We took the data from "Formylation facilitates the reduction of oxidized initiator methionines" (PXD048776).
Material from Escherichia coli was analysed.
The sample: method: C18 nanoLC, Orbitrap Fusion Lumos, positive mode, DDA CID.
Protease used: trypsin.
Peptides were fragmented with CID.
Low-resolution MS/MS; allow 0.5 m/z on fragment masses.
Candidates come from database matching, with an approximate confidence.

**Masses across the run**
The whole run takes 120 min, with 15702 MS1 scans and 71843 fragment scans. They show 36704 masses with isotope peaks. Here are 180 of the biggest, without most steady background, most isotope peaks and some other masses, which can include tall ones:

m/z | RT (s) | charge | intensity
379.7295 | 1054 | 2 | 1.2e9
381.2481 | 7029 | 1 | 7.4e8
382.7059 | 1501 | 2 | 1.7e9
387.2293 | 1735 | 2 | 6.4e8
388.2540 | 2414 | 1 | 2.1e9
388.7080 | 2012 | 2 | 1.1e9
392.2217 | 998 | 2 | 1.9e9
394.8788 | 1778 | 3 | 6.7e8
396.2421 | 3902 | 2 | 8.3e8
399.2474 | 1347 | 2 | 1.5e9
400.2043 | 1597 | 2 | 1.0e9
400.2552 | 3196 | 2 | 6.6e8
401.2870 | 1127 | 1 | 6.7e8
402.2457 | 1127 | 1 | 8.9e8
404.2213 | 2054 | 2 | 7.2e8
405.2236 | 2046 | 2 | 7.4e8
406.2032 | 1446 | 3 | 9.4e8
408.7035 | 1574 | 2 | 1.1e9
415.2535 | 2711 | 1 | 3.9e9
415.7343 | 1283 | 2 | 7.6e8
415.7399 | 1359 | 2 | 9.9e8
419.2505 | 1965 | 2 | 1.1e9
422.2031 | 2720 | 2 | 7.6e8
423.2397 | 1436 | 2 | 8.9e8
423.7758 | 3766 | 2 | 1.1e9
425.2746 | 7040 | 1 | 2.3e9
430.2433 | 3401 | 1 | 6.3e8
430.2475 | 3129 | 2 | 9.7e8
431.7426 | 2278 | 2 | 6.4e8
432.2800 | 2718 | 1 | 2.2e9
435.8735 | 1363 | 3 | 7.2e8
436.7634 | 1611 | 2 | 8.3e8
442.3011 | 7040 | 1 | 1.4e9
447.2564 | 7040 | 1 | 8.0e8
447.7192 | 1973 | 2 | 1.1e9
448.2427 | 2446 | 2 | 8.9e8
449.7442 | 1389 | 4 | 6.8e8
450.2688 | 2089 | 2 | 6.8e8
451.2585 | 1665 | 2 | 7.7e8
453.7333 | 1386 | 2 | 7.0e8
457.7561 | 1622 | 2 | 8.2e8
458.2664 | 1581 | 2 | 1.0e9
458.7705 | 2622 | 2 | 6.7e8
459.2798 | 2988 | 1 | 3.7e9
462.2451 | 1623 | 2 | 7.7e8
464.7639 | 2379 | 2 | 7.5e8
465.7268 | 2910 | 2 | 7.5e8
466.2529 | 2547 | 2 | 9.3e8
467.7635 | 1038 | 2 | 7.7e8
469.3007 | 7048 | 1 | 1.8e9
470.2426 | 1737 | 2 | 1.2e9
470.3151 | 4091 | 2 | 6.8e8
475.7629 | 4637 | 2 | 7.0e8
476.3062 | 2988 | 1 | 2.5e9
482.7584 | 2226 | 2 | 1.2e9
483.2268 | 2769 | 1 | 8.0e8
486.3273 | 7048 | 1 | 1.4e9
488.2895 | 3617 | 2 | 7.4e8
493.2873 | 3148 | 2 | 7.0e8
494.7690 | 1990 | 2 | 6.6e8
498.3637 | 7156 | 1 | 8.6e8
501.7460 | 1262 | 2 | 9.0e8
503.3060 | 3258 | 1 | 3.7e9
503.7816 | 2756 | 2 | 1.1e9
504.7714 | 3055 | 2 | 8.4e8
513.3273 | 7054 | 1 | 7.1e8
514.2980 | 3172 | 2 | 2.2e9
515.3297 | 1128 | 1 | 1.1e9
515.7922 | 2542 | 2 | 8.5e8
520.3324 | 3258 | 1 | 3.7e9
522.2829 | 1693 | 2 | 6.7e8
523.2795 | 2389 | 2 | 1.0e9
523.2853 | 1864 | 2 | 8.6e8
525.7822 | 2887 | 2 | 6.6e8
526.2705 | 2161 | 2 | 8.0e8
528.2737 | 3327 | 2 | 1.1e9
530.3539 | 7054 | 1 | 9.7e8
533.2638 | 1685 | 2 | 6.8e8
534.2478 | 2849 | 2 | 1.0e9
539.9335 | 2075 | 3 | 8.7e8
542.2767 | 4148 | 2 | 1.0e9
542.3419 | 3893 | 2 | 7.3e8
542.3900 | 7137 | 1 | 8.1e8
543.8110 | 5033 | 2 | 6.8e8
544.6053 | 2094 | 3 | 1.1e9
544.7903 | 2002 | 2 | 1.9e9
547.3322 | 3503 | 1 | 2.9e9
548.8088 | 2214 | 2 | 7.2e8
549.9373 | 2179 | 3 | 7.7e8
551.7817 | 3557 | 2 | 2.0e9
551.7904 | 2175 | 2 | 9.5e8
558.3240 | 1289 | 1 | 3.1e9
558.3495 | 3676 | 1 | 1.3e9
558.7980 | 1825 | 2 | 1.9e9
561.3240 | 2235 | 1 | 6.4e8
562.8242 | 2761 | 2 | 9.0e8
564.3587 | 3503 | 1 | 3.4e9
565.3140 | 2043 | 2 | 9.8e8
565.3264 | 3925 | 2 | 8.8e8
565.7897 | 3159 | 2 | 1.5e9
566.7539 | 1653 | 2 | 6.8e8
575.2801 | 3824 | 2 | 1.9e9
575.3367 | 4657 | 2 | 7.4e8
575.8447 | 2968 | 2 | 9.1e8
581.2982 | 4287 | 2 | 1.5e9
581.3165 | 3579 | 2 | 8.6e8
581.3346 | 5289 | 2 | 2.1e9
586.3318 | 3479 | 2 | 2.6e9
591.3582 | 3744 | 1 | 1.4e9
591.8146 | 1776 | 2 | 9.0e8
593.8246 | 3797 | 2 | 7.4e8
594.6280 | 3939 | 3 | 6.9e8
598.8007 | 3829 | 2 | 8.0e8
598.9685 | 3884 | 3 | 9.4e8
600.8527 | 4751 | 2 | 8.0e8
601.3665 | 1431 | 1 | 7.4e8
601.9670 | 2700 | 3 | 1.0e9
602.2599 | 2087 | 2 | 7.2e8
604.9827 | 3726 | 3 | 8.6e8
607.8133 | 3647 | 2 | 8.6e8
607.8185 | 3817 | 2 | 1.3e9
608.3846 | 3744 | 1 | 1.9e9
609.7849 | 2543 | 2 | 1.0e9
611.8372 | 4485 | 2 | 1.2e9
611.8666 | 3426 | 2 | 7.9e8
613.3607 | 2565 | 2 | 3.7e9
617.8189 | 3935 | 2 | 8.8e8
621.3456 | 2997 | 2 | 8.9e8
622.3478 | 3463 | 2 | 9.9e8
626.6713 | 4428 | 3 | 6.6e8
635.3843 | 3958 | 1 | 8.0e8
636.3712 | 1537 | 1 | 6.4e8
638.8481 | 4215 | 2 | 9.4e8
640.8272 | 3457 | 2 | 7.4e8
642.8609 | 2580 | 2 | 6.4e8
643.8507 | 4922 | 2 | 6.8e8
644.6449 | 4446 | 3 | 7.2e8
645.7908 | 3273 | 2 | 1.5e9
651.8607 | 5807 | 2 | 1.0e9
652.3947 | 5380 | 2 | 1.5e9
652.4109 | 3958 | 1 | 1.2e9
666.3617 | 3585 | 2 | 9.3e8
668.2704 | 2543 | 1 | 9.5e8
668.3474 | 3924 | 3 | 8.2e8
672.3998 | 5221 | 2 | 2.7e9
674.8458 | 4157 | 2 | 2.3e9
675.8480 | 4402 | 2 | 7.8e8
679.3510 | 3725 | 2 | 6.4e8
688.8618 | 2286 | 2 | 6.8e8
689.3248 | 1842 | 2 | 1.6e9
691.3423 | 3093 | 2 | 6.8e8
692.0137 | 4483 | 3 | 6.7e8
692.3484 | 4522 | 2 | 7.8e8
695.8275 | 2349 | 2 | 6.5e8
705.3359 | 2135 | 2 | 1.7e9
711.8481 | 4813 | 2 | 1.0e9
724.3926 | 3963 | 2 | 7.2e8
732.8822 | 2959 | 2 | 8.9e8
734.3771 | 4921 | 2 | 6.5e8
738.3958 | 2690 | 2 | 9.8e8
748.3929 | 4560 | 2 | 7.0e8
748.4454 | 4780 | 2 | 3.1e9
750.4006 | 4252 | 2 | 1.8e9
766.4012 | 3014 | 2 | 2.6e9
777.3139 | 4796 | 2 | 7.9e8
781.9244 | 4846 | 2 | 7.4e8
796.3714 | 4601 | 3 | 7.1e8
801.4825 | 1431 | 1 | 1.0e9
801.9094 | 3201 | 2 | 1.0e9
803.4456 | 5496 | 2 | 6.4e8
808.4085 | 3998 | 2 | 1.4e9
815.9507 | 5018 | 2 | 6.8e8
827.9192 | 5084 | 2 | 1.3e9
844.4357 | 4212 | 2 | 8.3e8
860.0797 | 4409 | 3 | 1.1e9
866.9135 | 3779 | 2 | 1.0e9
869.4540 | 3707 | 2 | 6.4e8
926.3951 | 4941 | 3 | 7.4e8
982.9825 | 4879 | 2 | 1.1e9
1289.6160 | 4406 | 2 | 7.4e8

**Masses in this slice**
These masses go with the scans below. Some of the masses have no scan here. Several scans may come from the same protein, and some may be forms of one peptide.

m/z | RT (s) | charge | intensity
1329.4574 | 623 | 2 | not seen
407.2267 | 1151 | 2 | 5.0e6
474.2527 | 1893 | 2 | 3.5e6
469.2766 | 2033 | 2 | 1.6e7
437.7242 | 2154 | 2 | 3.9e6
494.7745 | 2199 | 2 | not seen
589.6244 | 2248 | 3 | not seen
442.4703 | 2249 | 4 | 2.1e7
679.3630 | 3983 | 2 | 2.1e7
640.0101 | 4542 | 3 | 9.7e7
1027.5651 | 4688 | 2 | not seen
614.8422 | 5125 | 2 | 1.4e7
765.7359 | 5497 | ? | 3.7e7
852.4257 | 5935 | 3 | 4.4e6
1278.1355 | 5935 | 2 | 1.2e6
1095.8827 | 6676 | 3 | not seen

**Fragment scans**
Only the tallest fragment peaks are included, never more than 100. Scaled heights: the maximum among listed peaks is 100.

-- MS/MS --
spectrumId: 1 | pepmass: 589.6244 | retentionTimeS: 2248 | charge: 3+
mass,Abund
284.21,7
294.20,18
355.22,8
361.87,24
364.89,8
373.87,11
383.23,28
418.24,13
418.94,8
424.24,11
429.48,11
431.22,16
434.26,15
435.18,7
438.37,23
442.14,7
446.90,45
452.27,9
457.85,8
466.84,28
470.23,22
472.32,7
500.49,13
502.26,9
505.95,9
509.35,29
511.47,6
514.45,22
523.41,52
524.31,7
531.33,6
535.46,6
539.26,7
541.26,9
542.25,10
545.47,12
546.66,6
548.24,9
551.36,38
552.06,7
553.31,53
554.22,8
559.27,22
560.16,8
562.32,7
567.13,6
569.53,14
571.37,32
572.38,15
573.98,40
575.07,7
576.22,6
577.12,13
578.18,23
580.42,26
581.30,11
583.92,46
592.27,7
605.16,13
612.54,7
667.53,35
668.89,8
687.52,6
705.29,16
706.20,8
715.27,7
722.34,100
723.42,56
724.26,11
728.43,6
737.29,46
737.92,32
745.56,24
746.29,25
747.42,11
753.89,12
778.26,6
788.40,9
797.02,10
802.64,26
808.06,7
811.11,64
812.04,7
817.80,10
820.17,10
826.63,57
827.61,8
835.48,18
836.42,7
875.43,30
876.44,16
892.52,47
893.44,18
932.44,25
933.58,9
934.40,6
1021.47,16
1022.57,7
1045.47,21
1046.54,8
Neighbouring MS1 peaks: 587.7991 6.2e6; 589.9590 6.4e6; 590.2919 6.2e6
Marked peaks:
294.20,y2
431.22,y3
559.27,y4
722.34,y5
361.87,y5++
835.48,y6
418.24,y6++
892.52,y7
446.90,y7++
1021.47,y8
511.47,y8++
667.53,y11++
745.56,y12++
802.64,y13++
434.26,b3
531.33,b4
746.29,b6
373.87,b6++
875.43,b7
438.37,b7++
932.44,b8
466.84,b8++
1045.47,b9
523.41,b9++
668.89,b11++
737.29,b12++
811.11,b13++
542.25,y4-NH3
457.85,b8-H2O++
541.26,y4-H2O or b13+++
583.92,p-H2O+++
560.16,y4 M+1
723.42,y5 M+1
747.42,b6 M+1
836.42,y6 M+1
876.44,b7 M+1
893.44,y7 M+1
933.58,b8 M+1
1022.57,y8 M+1
1046.54,b9 M+1
Likeliest peptide: YNRPSQEGLYQHFK 0.99

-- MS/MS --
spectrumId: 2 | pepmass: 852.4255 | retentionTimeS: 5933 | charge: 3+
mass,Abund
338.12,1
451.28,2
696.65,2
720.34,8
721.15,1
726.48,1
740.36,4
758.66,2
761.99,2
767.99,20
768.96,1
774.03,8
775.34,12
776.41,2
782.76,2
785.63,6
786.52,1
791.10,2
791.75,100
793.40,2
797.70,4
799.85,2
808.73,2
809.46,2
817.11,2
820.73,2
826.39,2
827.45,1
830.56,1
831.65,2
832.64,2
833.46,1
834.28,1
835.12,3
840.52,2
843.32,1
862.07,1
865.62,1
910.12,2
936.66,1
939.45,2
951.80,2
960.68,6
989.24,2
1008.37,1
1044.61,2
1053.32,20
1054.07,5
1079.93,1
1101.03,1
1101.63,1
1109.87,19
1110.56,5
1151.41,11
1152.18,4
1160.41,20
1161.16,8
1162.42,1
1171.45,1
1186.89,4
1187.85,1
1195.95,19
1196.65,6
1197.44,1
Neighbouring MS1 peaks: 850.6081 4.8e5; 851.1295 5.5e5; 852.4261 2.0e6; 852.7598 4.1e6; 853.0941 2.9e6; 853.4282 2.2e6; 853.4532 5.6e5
Marked peaks:
451.28,y4
910.12,b17++
960.68,b18++
1053.32,b20++
1109.87,b21++
1160.41,b22++
1195.95,b23++
720.34,y7-NH3
1151.41,b22-H2O++
721.15,y7-NH3 M+1
Likeliest peptide: VDPQTGEVIDQGTLDHLTGQLTAF 0.99

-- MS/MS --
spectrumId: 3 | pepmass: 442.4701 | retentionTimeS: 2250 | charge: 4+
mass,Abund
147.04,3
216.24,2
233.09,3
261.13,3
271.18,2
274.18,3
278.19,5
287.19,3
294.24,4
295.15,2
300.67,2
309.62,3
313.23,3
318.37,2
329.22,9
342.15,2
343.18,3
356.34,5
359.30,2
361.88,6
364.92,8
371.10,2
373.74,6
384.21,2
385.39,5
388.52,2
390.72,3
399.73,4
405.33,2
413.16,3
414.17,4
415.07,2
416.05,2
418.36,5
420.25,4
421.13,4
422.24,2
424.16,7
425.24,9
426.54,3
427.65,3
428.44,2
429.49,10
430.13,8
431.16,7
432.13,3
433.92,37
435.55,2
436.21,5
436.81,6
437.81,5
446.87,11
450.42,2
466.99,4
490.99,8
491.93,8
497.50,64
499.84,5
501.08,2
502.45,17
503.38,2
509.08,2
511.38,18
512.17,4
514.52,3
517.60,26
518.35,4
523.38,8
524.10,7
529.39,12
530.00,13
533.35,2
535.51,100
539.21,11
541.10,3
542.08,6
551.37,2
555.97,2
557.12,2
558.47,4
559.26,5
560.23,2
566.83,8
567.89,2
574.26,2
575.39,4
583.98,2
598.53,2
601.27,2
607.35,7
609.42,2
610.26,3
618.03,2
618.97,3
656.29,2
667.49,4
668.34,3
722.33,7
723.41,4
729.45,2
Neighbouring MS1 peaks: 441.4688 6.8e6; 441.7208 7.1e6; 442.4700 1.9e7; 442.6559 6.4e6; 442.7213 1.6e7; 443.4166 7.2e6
Same neutral mass as scan 1, at another charge and at about the same time. Recurring here: that scan's b3, b9++, y4, y5, y7++ and y8++.
Marked peaks:
147.04,y1
559.26,y4
722.33,y5
446.87,y7++
511.38,y8++
497.50,y12+++
535.51,y13+++
433.92,b3
523.38,b9++
502.45,y8-H2O++
429.49,b7-H2O++ or b7-NH3++
560.23,y4 M+1
Likeliest peptide: YNRPSQEGLYQHFK 0.99

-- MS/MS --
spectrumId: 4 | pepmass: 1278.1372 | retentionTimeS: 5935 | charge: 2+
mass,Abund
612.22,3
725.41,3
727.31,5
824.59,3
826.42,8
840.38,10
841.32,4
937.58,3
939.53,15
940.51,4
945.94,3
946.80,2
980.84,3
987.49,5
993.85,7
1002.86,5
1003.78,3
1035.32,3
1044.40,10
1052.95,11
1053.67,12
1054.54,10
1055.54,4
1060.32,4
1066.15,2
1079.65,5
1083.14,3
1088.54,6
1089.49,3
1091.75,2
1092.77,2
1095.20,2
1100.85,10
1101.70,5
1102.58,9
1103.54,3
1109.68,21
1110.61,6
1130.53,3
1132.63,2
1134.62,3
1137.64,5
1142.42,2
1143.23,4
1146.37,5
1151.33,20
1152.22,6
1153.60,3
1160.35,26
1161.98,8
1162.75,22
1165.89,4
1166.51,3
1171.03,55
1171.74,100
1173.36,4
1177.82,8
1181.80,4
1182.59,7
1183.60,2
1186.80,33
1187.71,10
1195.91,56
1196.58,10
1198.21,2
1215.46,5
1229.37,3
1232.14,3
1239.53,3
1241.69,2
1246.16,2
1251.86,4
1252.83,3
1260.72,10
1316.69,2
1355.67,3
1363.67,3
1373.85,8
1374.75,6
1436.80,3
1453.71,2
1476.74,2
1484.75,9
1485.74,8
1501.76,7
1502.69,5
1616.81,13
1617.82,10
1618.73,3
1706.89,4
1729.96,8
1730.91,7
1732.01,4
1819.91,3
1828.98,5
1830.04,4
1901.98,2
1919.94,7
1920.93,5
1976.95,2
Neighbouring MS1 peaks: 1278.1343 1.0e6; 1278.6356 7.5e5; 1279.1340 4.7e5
The same neutral mass as scan 2, at another charge and at about the same time. The peaks in common include scan 2's b21++, b22++ and b23++.
Marked peaks:
987.49,y9
1102.58,y10
1316.69,y12
1373.85,y13
1501.76,y14
1616.81,y15
1729.96,y16
1828.98,y17
1171.03,y22++
727.31,b7
826.42,b8
939.53,b9
1054.54,b10
1182.59,b11
1239.53,b12
1453.71,b14
1919.94,b18
1976.95,b19
1109.68,b21++
1160.35,b22++
1195.91,b23++
1355.67,y13-H2O
1484.75,y14-NH3
1436.80,b14-NH3
1901.98,b18-H2O
1186.80,b23-H2O++
940.51,b9 M+1
1055.54,b10 M+1
1103.54,y10 M+1
1183.60,b11 M+1
1374.75,y13 M+1
1485.74,y14-NH3 M+1
1502.69,y14 M+1
1617.82,y15 M+1
1730.91,y16 M+1
1830.04,y17 M+1
1920.93,b18 M+1
Likeliest peptide: VDPQTGEVIDQGTLDHLTGQLTAF 0.99

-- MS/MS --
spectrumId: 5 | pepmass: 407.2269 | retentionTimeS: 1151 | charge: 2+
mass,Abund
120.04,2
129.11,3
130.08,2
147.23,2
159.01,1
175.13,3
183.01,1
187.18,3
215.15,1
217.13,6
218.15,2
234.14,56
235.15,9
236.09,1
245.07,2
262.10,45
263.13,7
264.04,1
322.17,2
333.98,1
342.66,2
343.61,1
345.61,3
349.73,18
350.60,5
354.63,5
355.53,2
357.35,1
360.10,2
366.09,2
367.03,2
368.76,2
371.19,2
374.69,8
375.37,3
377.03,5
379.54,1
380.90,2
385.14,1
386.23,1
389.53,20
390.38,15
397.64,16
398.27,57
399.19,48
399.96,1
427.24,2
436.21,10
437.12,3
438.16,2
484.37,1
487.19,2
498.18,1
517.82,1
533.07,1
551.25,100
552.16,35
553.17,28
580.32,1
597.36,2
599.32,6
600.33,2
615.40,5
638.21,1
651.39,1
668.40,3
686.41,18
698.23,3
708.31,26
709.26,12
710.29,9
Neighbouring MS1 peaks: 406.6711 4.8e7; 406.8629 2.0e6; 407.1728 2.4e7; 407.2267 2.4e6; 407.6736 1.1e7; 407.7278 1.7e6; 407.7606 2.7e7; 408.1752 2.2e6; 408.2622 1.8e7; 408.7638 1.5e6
Marked peaks: none
Likeliest peptide: not identified

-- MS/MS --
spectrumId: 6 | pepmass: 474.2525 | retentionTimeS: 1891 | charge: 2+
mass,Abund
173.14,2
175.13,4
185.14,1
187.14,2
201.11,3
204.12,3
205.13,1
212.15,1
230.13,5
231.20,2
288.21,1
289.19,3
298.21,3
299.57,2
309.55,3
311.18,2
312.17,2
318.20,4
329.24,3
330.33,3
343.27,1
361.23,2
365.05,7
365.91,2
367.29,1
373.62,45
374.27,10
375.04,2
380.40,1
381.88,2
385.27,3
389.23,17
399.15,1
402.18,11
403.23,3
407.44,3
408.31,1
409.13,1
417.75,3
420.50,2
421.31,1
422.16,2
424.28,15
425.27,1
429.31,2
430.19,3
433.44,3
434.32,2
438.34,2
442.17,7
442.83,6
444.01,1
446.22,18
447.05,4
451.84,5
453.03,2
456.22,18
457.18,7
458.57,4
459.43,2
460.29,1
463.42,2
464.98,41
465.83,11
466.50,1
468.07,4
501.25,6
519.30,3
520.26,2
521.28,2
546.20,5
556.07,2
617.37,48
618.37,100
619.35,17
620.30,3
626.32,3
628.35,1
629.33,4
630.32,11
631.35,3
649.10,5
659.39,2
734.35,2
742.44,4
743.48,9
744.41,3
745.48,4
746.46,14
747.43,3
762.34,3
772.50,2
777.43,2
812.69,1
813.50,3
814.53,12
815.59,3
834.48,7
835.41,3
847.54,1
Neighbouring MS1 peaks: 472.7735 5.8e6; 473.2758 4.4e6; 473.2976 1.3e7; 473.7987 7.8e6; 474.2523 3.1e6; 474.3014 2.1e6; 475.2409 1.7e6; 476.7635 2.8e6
Marked peaks:
175.13,y1
289.19,y2
402.18,y3
501.25,y4
630.32,y5
777.43,y6
389.23,y6++
318.20,b3
546.20,b5
659.39,b6
464.98,p-H2O++
403.23,y3 M+1
Likeliest peptide: IGM[Oxidation]EVLNR 0.99

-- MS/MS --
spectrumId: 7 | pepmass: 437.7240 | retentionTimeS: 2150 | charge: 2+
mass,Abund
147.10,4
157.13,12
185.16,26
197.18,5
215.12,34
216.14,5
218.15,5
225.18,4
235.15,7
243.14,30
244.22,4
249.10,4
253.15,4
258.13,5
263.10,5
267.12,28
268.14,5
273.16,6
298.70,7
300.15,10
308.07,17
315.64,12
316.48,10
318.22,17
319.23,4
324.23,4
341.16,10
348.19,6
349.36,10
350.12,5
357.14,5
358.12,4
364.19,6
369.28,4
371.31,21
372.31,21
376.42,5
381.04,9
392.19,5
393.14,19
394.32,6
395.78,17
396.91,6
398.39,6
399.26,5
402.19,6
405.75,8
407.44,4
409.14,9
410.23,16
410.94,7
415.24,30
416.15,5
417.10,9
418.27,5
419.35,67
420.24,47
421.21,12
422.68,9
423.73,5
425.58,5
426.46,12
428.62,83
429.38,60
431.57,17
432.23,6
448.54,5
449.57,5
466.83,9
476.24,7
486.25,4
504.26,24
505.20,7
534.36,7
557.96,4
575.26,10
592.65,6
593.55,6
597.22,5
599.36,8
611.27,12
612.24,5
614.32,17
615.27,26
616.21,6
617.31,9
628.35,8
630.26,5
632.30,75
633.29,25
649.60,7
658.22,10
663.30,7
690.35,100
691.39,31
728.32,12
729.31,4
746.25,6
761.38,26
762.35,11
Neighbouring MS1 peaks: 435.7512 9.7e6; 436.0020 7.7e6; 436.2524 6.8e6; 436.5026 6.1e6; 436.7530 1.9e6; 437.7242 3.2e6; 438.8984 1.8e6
Marked peaks:
147.10,y1
318.22,y3
504.26,y4
632.30,y5
761.38,y6
243.14,b2
371.31,b3
614.32,b5
728.32,b6
300.15,y3-H2O
615.27,y5-NH3
225.18,b2-H2O
215.12,a2
428.62,p-H2O++
505.20,y4 M+1
616.21,y5-NH3 M+1
633.29,y5 M+1
729.31,b6 M+1
762.35,y6 M+1
Likeliest peptide: LEQWGNK 0.98

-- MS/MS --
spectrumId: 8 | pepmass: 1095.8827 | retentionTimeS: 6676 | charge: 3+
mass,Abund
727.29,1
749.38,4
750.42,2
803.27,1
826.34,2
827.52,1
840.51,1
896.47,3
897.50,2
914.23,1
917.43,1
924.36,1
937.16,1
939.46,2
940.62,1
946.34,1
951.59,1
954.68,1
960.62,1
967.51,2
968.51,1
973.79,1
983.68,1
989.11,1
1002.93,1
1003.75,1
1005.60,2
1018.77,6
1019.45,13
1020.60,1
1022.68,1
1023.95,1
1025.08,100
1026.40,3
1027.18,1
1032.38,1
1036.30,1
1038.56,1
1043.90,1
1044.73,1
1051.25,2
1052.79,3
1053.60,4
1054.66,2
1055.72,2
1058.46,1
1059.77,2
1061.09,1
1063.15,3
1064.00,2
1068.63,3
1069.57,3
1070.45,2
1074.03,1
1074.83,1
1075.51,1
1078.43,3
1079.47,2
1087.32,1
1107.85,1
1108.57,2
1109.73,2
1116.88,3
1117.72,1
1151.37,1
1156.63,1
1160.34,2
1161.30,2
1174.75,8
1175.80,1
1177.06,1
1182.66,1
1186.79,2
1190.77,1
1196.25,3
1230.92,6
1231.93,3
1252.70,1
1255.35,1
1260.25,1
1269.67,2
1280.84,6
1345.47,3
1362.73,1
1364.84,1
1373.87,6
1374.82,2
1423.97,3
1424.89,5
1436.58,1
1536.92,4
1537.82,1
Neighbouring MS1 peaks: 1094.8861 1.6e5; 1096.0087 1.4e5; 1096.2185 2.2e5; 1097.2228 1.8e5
Marked peaks:
749.38,y6
896.47,y7
967.51,y8
1068.63,y9
1116.88,y20++
1230.92,y22++
1423.97,y26++
750.42,y6 M+1
897.50,y7 M+1
968.51,y8 M+1
Likeliest peptide: VDPQTGEVIDQGTLDHLTGQLTAFGEFIQR 0.99

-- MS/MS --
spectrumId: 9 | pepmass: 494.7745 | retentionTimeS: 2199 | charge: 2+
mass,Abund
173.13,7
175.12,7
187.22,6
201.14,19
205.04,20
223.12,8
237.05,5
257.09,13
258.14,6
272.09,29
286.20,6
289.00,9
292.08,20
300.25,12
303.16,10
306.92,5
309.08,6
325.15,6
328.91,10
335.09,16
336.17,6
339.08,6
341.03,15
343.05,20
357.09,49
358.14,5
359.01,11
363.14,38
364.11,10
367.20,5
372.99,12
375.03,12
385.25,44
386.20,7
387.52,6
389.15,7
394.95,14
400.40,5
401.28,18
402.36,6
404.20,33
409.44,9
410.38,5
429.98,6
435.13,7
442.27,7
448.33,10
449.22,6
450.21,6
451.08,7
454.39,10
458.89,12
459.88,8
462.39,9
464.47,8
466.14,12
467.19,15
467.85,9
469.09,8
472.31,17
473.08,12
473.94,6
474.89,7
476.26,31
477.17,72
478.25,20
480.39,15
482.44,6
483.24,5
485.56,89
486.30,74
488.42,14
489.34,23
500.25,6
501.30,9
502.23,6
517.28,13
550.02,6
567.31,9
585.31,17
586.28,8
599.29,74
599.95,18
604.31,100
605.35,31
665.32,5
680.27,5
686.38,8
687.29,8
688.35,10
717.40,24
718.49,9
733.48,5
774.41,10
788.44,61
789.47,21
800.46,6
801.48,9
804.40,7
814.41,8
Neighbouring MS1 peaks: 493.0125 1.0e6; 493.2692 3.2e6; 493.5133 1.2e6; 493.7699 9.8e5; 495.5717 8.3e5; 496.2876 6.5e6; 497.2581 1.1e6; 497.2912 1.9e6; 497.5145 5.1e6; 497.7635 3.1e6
Marked peaks:
175.12,y1
303.16,y2
404.20,y3
517.28,y4
604.31,y5
717.40,y6
788.44,y7
394.95,y7++
201.14,b2
272.09,b3
385.25,b4
472.31,b5
585.31,b6
686.38,b7
814.41,b8
286.20,y2-NH3
500.25,y4-NH3
367.20,b4-H2O
567.31,b6-H2O
173.13,a2
485.56,p-H2O++
605.35,y5 M+1
718.49,y6 M+1
789.47,y7 M+1
Likeliest peptide: AEAISLTQR 0.99

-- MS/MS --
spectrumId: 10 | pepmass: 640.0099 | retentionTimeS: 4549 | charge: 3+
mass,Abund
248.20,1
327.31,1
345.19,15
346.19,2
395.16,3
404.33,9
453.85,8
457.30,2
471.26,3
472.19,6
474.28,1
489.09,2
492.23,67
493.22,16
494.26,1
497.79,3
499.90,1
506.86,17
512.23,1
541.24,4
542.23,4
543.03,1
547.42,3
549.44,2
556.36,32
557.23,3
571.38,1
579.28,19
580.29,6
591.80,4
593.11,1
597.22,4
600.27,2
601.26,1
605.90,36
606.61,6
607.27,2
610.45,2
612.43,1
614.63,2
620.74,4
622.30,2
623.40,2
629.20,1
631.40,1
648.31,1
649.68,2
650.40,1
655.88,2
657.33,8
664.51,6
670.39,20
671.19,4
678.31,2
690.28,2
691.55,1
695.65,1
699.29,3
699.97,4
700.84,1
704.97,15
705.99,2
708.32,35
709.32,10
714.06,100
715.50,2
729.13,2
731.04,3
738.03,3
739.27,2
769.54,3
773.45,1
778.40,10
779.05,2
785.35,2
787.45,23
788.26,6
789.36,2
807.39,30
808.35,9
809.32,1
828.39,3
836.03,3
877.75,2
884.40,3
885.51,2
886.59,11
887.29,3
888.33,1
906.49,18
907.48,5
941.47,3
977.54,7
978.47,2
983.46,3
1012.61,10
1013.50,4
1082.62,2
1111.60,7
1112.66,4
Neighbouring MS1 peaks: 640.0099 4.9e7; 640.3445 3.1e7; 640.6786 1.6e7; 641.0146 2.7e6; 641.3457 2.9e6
Marked peaks:
345.19,y3
492.23,y4
579.28,y5
708.32,y6
807.39,y7
404.33,y7++
906.49,y8
453.85,y8++
977.54,y9
731.04,y13++
699.29,b6
828.39,b7
941.47,b8
471.26,b8++
1012.61,b9
506.86,b9++
1111.60,b10
556.36,b10++
605.90,b11++
670.39,b12++
714.06,b13++
787.45,b14++
836.03,b15++
886.59,b16++
690.28,y6-H2O
704.97,b13-H2O++
778.40,b14-H2O++
493.22,y4 M+1
580.29,y5 M+1
709.32,y6 M+1
808.35,y7 M+1
907.48,y8 M+1
978.47,y9 M+1
1013.50,b9 M+1
1112.66,b10 M+1
Likeliest peptide: VKDDLQELAVVESFPTK 0.99

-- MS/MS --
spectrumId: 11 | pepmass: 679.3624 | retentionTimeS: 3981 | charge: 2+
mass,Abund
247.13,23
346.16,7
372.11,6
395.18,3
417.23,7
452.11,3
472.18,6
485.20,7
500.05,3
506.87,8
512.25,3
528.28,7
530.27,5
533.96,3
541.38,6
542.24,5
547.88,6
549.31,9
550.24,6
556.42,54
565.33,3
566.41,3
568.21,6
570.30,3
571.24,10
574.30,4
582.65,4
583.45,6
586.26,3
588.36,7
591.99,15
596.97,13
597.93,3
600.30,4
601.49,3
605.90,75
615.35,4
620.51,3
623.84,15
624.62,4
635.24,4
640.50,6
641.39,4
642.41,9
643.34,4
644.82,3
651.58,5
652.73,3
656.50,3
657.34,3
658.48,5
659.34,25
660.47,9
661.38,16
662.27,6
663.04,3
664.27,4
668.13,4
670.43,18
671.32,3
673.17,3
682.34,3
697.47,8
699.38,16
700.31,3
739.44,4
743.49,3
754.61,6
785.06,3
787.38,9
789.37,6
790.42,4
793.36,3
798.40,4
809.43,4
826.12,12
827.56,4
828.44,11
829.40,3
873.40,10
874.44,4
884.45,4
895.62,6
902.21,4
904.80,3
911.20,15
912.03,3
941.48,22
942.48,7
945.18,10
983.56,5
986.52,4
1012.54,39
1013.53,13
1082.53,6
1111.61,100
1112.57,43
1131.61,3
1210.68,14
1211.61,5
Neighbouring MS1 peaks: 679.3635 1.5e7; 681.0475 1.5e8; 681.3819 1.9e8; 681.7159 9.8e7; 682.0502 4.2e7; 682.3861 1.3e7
Against scan 10, the neutral mass is about 560.30 Da lighter. Recurring here: that scan's b6, b7, b8, b9, b10, b10++ and b11++. Moved by the same mass: that scan's y7 to 247.13 (y2 here), y8 to 346.16 (y3 here), y9 to 417.23 (y4 here).
Marked peaks:
247.13,y2
346.16,y3
417.23,y4
530.27,y5
659.34,y6
787.38,y7
571.24,b5
699.38,b6
828.44,b7
941.48,b8
1012.54,b9
1111.61,b10
556.42,b10++
1210.68,b11
605.90,b11++
682.34,b6-NH3
670.43,p-H2O++
660.47,y6 M+1
700.31,b6 M+1
829.40,b7 M+1
942.48,b8 M+1
1013.53,b9 M+1
1112.57,b10 M+1
1211.61,b11 M+1
Likeliest peptide: VKDDLQELAVVE 0.99

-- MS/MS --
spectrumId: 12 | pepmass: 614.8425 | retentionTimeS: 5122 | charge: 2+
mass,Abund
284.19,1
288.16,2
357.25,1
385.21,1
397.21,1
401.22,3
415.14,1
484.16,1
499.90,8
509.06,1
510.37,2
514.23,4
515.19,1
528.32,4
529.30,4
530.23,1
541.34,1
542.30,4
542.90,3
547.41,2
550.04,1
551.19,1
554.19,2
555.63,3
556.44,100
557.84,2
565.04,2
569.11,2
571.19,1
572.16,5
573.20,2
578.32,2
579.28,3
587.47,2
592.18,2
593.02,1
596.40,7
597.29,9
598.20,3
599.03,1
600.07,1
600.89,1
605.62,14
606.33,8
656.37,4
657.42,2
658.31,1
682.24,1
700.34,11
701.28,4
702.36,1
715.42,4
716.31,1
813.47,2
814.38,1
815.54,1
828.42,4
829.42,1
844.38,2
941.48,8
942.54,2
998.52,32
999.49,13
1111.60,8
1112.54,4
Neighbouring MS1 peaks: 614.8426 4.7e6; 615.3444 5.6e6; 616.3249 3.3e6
Marked peaks:
288.16,y3
401.22,y4
529.30,y5
715.42,y7
844.38,y8
514.23,b5
700.34,b7
828.42,b8
941.48,b9
998.52,b10
1111.60,b11
605.62,p-H2O++
515.19,b5 M+1
530.23,y5 M+1
701.28,b7 M+1
716.31,y7 M+1
829.42,b8 M+1
942.54,b9 M+1
999.49,b10 M+1
1112.54,b11 M+1
Likeliest peptide: LTGLEGEQLGIV 0.99

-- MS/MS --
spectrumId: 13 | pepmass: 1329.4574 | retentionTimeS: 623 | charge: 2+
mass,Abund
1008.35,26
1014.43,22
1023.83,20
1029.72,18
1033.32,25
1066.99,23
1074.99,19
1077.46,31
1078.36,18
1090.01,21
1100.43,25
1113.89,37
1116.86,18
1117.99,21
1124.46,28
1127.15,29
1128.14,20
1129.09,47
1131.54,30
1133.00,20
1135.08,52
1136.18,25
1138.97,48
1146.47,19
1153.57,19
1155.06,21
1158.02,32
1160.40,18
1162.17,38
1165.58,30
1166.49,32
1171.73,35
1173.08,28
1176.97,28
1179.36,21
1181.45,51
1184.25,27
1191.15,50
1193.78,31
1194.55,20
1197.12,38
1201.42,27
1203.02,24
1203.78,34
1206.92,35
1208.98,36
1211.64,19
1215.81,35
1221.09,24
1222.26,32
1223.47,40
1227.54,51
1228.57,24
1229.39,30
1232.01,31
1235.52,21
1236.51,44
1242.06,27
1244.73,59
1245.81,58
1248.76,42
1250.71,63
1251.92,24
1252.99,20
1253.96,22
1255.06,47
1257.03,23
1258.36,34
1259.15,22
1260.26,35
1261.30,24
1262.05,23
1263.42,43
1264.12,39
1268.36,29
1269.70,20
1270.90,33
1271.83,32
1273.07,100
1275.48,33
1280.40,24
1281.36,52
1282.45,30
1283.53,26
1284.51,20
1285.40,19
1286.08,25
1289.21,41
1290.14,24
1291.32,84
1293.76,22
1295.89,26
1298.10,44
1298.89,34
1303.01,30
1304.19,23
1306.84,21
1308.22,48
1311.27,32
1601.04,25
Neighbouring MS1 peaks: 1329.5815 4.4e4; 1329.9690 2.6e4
Marked peaks: none
Likeliest peptide: not identified

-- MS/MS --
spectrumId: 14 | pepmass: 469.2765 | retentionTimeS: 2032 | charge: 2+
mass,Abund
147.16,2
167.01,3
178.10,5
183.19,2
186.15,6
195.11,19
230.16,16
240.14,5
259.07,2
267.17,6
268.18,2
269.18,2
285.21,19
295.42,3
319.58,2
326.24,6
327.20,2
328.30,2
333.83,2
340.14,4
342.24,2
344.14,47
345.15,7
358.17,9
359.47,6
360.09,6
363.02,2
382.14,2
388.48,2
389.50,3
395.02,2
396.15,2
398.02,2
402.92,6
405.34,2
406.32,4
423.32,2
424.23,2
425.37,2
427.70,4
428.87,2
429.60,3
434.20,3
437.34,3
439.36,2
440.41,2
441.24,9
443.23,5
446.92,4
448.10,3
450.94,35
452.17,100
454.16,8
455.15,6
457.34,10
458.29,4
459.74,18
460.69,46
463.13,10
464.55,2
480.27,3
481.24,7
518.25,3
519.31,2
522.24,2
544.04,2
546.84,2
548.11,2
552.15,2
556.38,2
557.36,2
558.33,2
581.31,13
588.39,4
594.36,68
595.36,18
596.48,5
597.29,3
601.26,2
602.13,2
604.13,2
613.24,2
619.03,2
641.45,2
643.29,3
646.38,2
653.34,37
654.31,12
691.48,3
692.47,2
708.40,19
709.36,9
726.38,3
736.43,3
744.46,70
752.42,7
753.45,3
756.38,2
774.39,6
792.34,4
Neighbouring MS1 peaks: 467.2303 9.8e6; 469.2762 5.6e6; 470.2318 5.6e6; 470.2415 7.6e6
Marked peaks:
230.16,y2
344.14,y3
457.34,y4
556.38,y5
653.34,y6
752.42,y7
441.24,y8++
186.15,b2
285.21,b3
382.14,b4
481.24,b5
594.36,b6
708.40,b7
267.17,b3-H2O
691.48,b7-NH3
460.69,p-H2O++
458.29,y4 M+1
595.36,b6 M+1
654.31,y6 M+1
692.47,b7-NH3 M+1
709.36,b7 M+1
753.45,y7 M+1
Likeliest peptide: GKVPVINPN 0.99

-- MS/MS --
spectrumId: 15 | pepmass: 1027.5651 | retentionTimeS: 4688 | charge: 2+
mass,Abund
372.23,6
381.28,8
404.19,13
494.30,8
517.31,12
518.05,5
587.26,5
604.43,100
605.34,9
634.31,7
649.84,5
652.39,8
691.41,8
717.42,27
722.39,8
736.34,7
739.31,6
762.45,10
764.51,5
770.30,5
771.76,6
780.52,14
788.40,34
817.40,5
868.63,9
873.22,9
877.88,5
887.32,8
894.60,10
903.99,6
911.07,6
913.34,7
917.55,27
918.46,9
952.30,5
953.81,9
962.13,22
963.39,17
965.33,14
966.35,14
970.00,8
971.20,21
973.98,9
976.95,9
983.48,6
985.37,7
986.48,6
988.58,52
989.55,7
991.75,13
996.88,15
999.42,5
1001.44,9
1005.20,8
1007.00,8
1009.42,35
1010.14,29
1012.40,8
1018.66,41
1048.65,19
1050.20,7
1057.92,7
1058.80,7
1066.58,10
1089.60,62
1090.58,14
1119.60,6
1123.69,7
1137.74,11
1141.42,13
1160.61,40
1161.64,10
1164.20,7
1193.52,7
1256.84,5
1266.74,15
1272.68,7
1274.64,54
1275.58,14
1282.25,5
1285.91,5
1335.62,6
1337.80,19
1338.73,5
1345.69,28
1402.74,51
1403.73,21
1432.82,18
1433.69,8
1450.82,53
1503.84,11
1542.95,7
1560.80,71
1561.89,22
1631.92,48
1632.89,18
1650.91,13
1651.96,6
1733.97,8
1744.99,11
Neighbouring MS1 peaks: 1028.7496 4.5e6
Relative to scan 9, this peptide measures about 1065.58 Da heavier. The peaks in common include scan 9's y3, y4, y5, y6 and y7. Moved by the same mass: that scan's b2 to 1266.74 (b14 here), b3 to 1337.80 (b15 here), b4 to 1450.82 (b16 here), b6 to 1650.91 (b18 here).
Marked peaks:
404.19,y3
517.31,y4
604.43,y5
717.42,y6
788.40,y7
917.55,y8
988.58,y9
1089.60,y10
1160.61,y11
1274.64,y12
1345.69,y13
1402.74,y14
1503.84,y15
1560.80,y16
1631.92,y17
1744.99,y18
873.22,y18++
971.20,y20++
494.30,b5
652.39,b7
780.52,b9
894.60,b10
1066.58,b12
1137.74,b13
1266.74,b14
1337.80,b15
1450.82,b16
1650.91,b18
587.26,y5-NH3
634.31,b7-H2O
691.41,b8-H2O
762.45,b9-H2O
1048.65,b12-H2O
1119.60,b13-H2O
1432.82,b16-H2O
1733.97,b19-H2O
1018.66,p-H2O++
605.34,y5 M+1
918.46,y8 M+1
989.55,y9 M+1
1090.58,y10 M+1
1161.64,y11 M+1
1275.58,y12 M+1
1338.73,b15 M+1
1403.73,y14 M+1
1561.89,y16 M+1
1651.96,b18 M+1
Likeliest peptide: IPVIAGTGANATAEAISLTQR 0.99

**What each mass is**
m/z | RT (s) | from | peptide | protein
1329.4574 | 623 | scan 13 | unknown | -
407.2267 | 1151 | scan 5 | unknown | -
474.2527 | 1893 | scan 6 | IGM[Oxidation]EVLNR | infC
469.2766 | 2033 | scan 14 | GKVPVINPN | hflC
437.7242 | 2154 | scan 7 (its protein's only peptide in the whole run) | LEQWGNK | IpaH-like protein (A0A4P8BBL1) (rests on one peptide)
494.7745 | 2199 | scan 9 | AEAISLTQR | dapA
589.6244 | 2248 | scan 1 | YNRPSQEGLYQHFK | dapA
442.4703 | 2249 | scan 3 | YNRPSQEGLYQHFK | dapA
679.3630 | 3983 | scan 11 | VKDDLQELAVVE | infC
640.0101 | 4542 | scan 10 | VKDDLQELAVVESFPTK | infC
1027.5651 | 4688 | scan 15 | IPVIAGTGANATAEAISLTQR | dapA
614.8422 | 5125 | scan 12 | LTGLEGEQLGIV | infC
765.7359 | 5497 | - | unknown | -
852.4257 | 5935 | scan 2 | VDPQTGEVIDQGTLDHLTGQLTAF | chrR
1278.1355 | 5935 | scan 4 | VDPQTGEVIDQGTLDHLTGQLTAF | chrR
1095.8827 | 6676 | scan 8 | VDPQTGEVIDQGTLDHLTGQLTAFGEFIQR | chrR

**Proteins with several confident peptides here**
- Scans 1, 3, 9 and 15: 3 peptides of 4-hydroxy-tetrahydrodipicolinate synthase (dapA, P63944). These scans cover residues 71-91 and 107-120 of its 292 residues.
- Scans 2, 4 and 8: 2 peptides of Quinone reductase (chrR, P0AGE7). These scans cover residues 156-185 of its 188 residues.
- Scans 6, 10, 11 and 12: 4 peptides of Translation initiation factor IF-3 (infC, P0A709). These scans cover residues 26-37 and 140-164 of its 180 residues.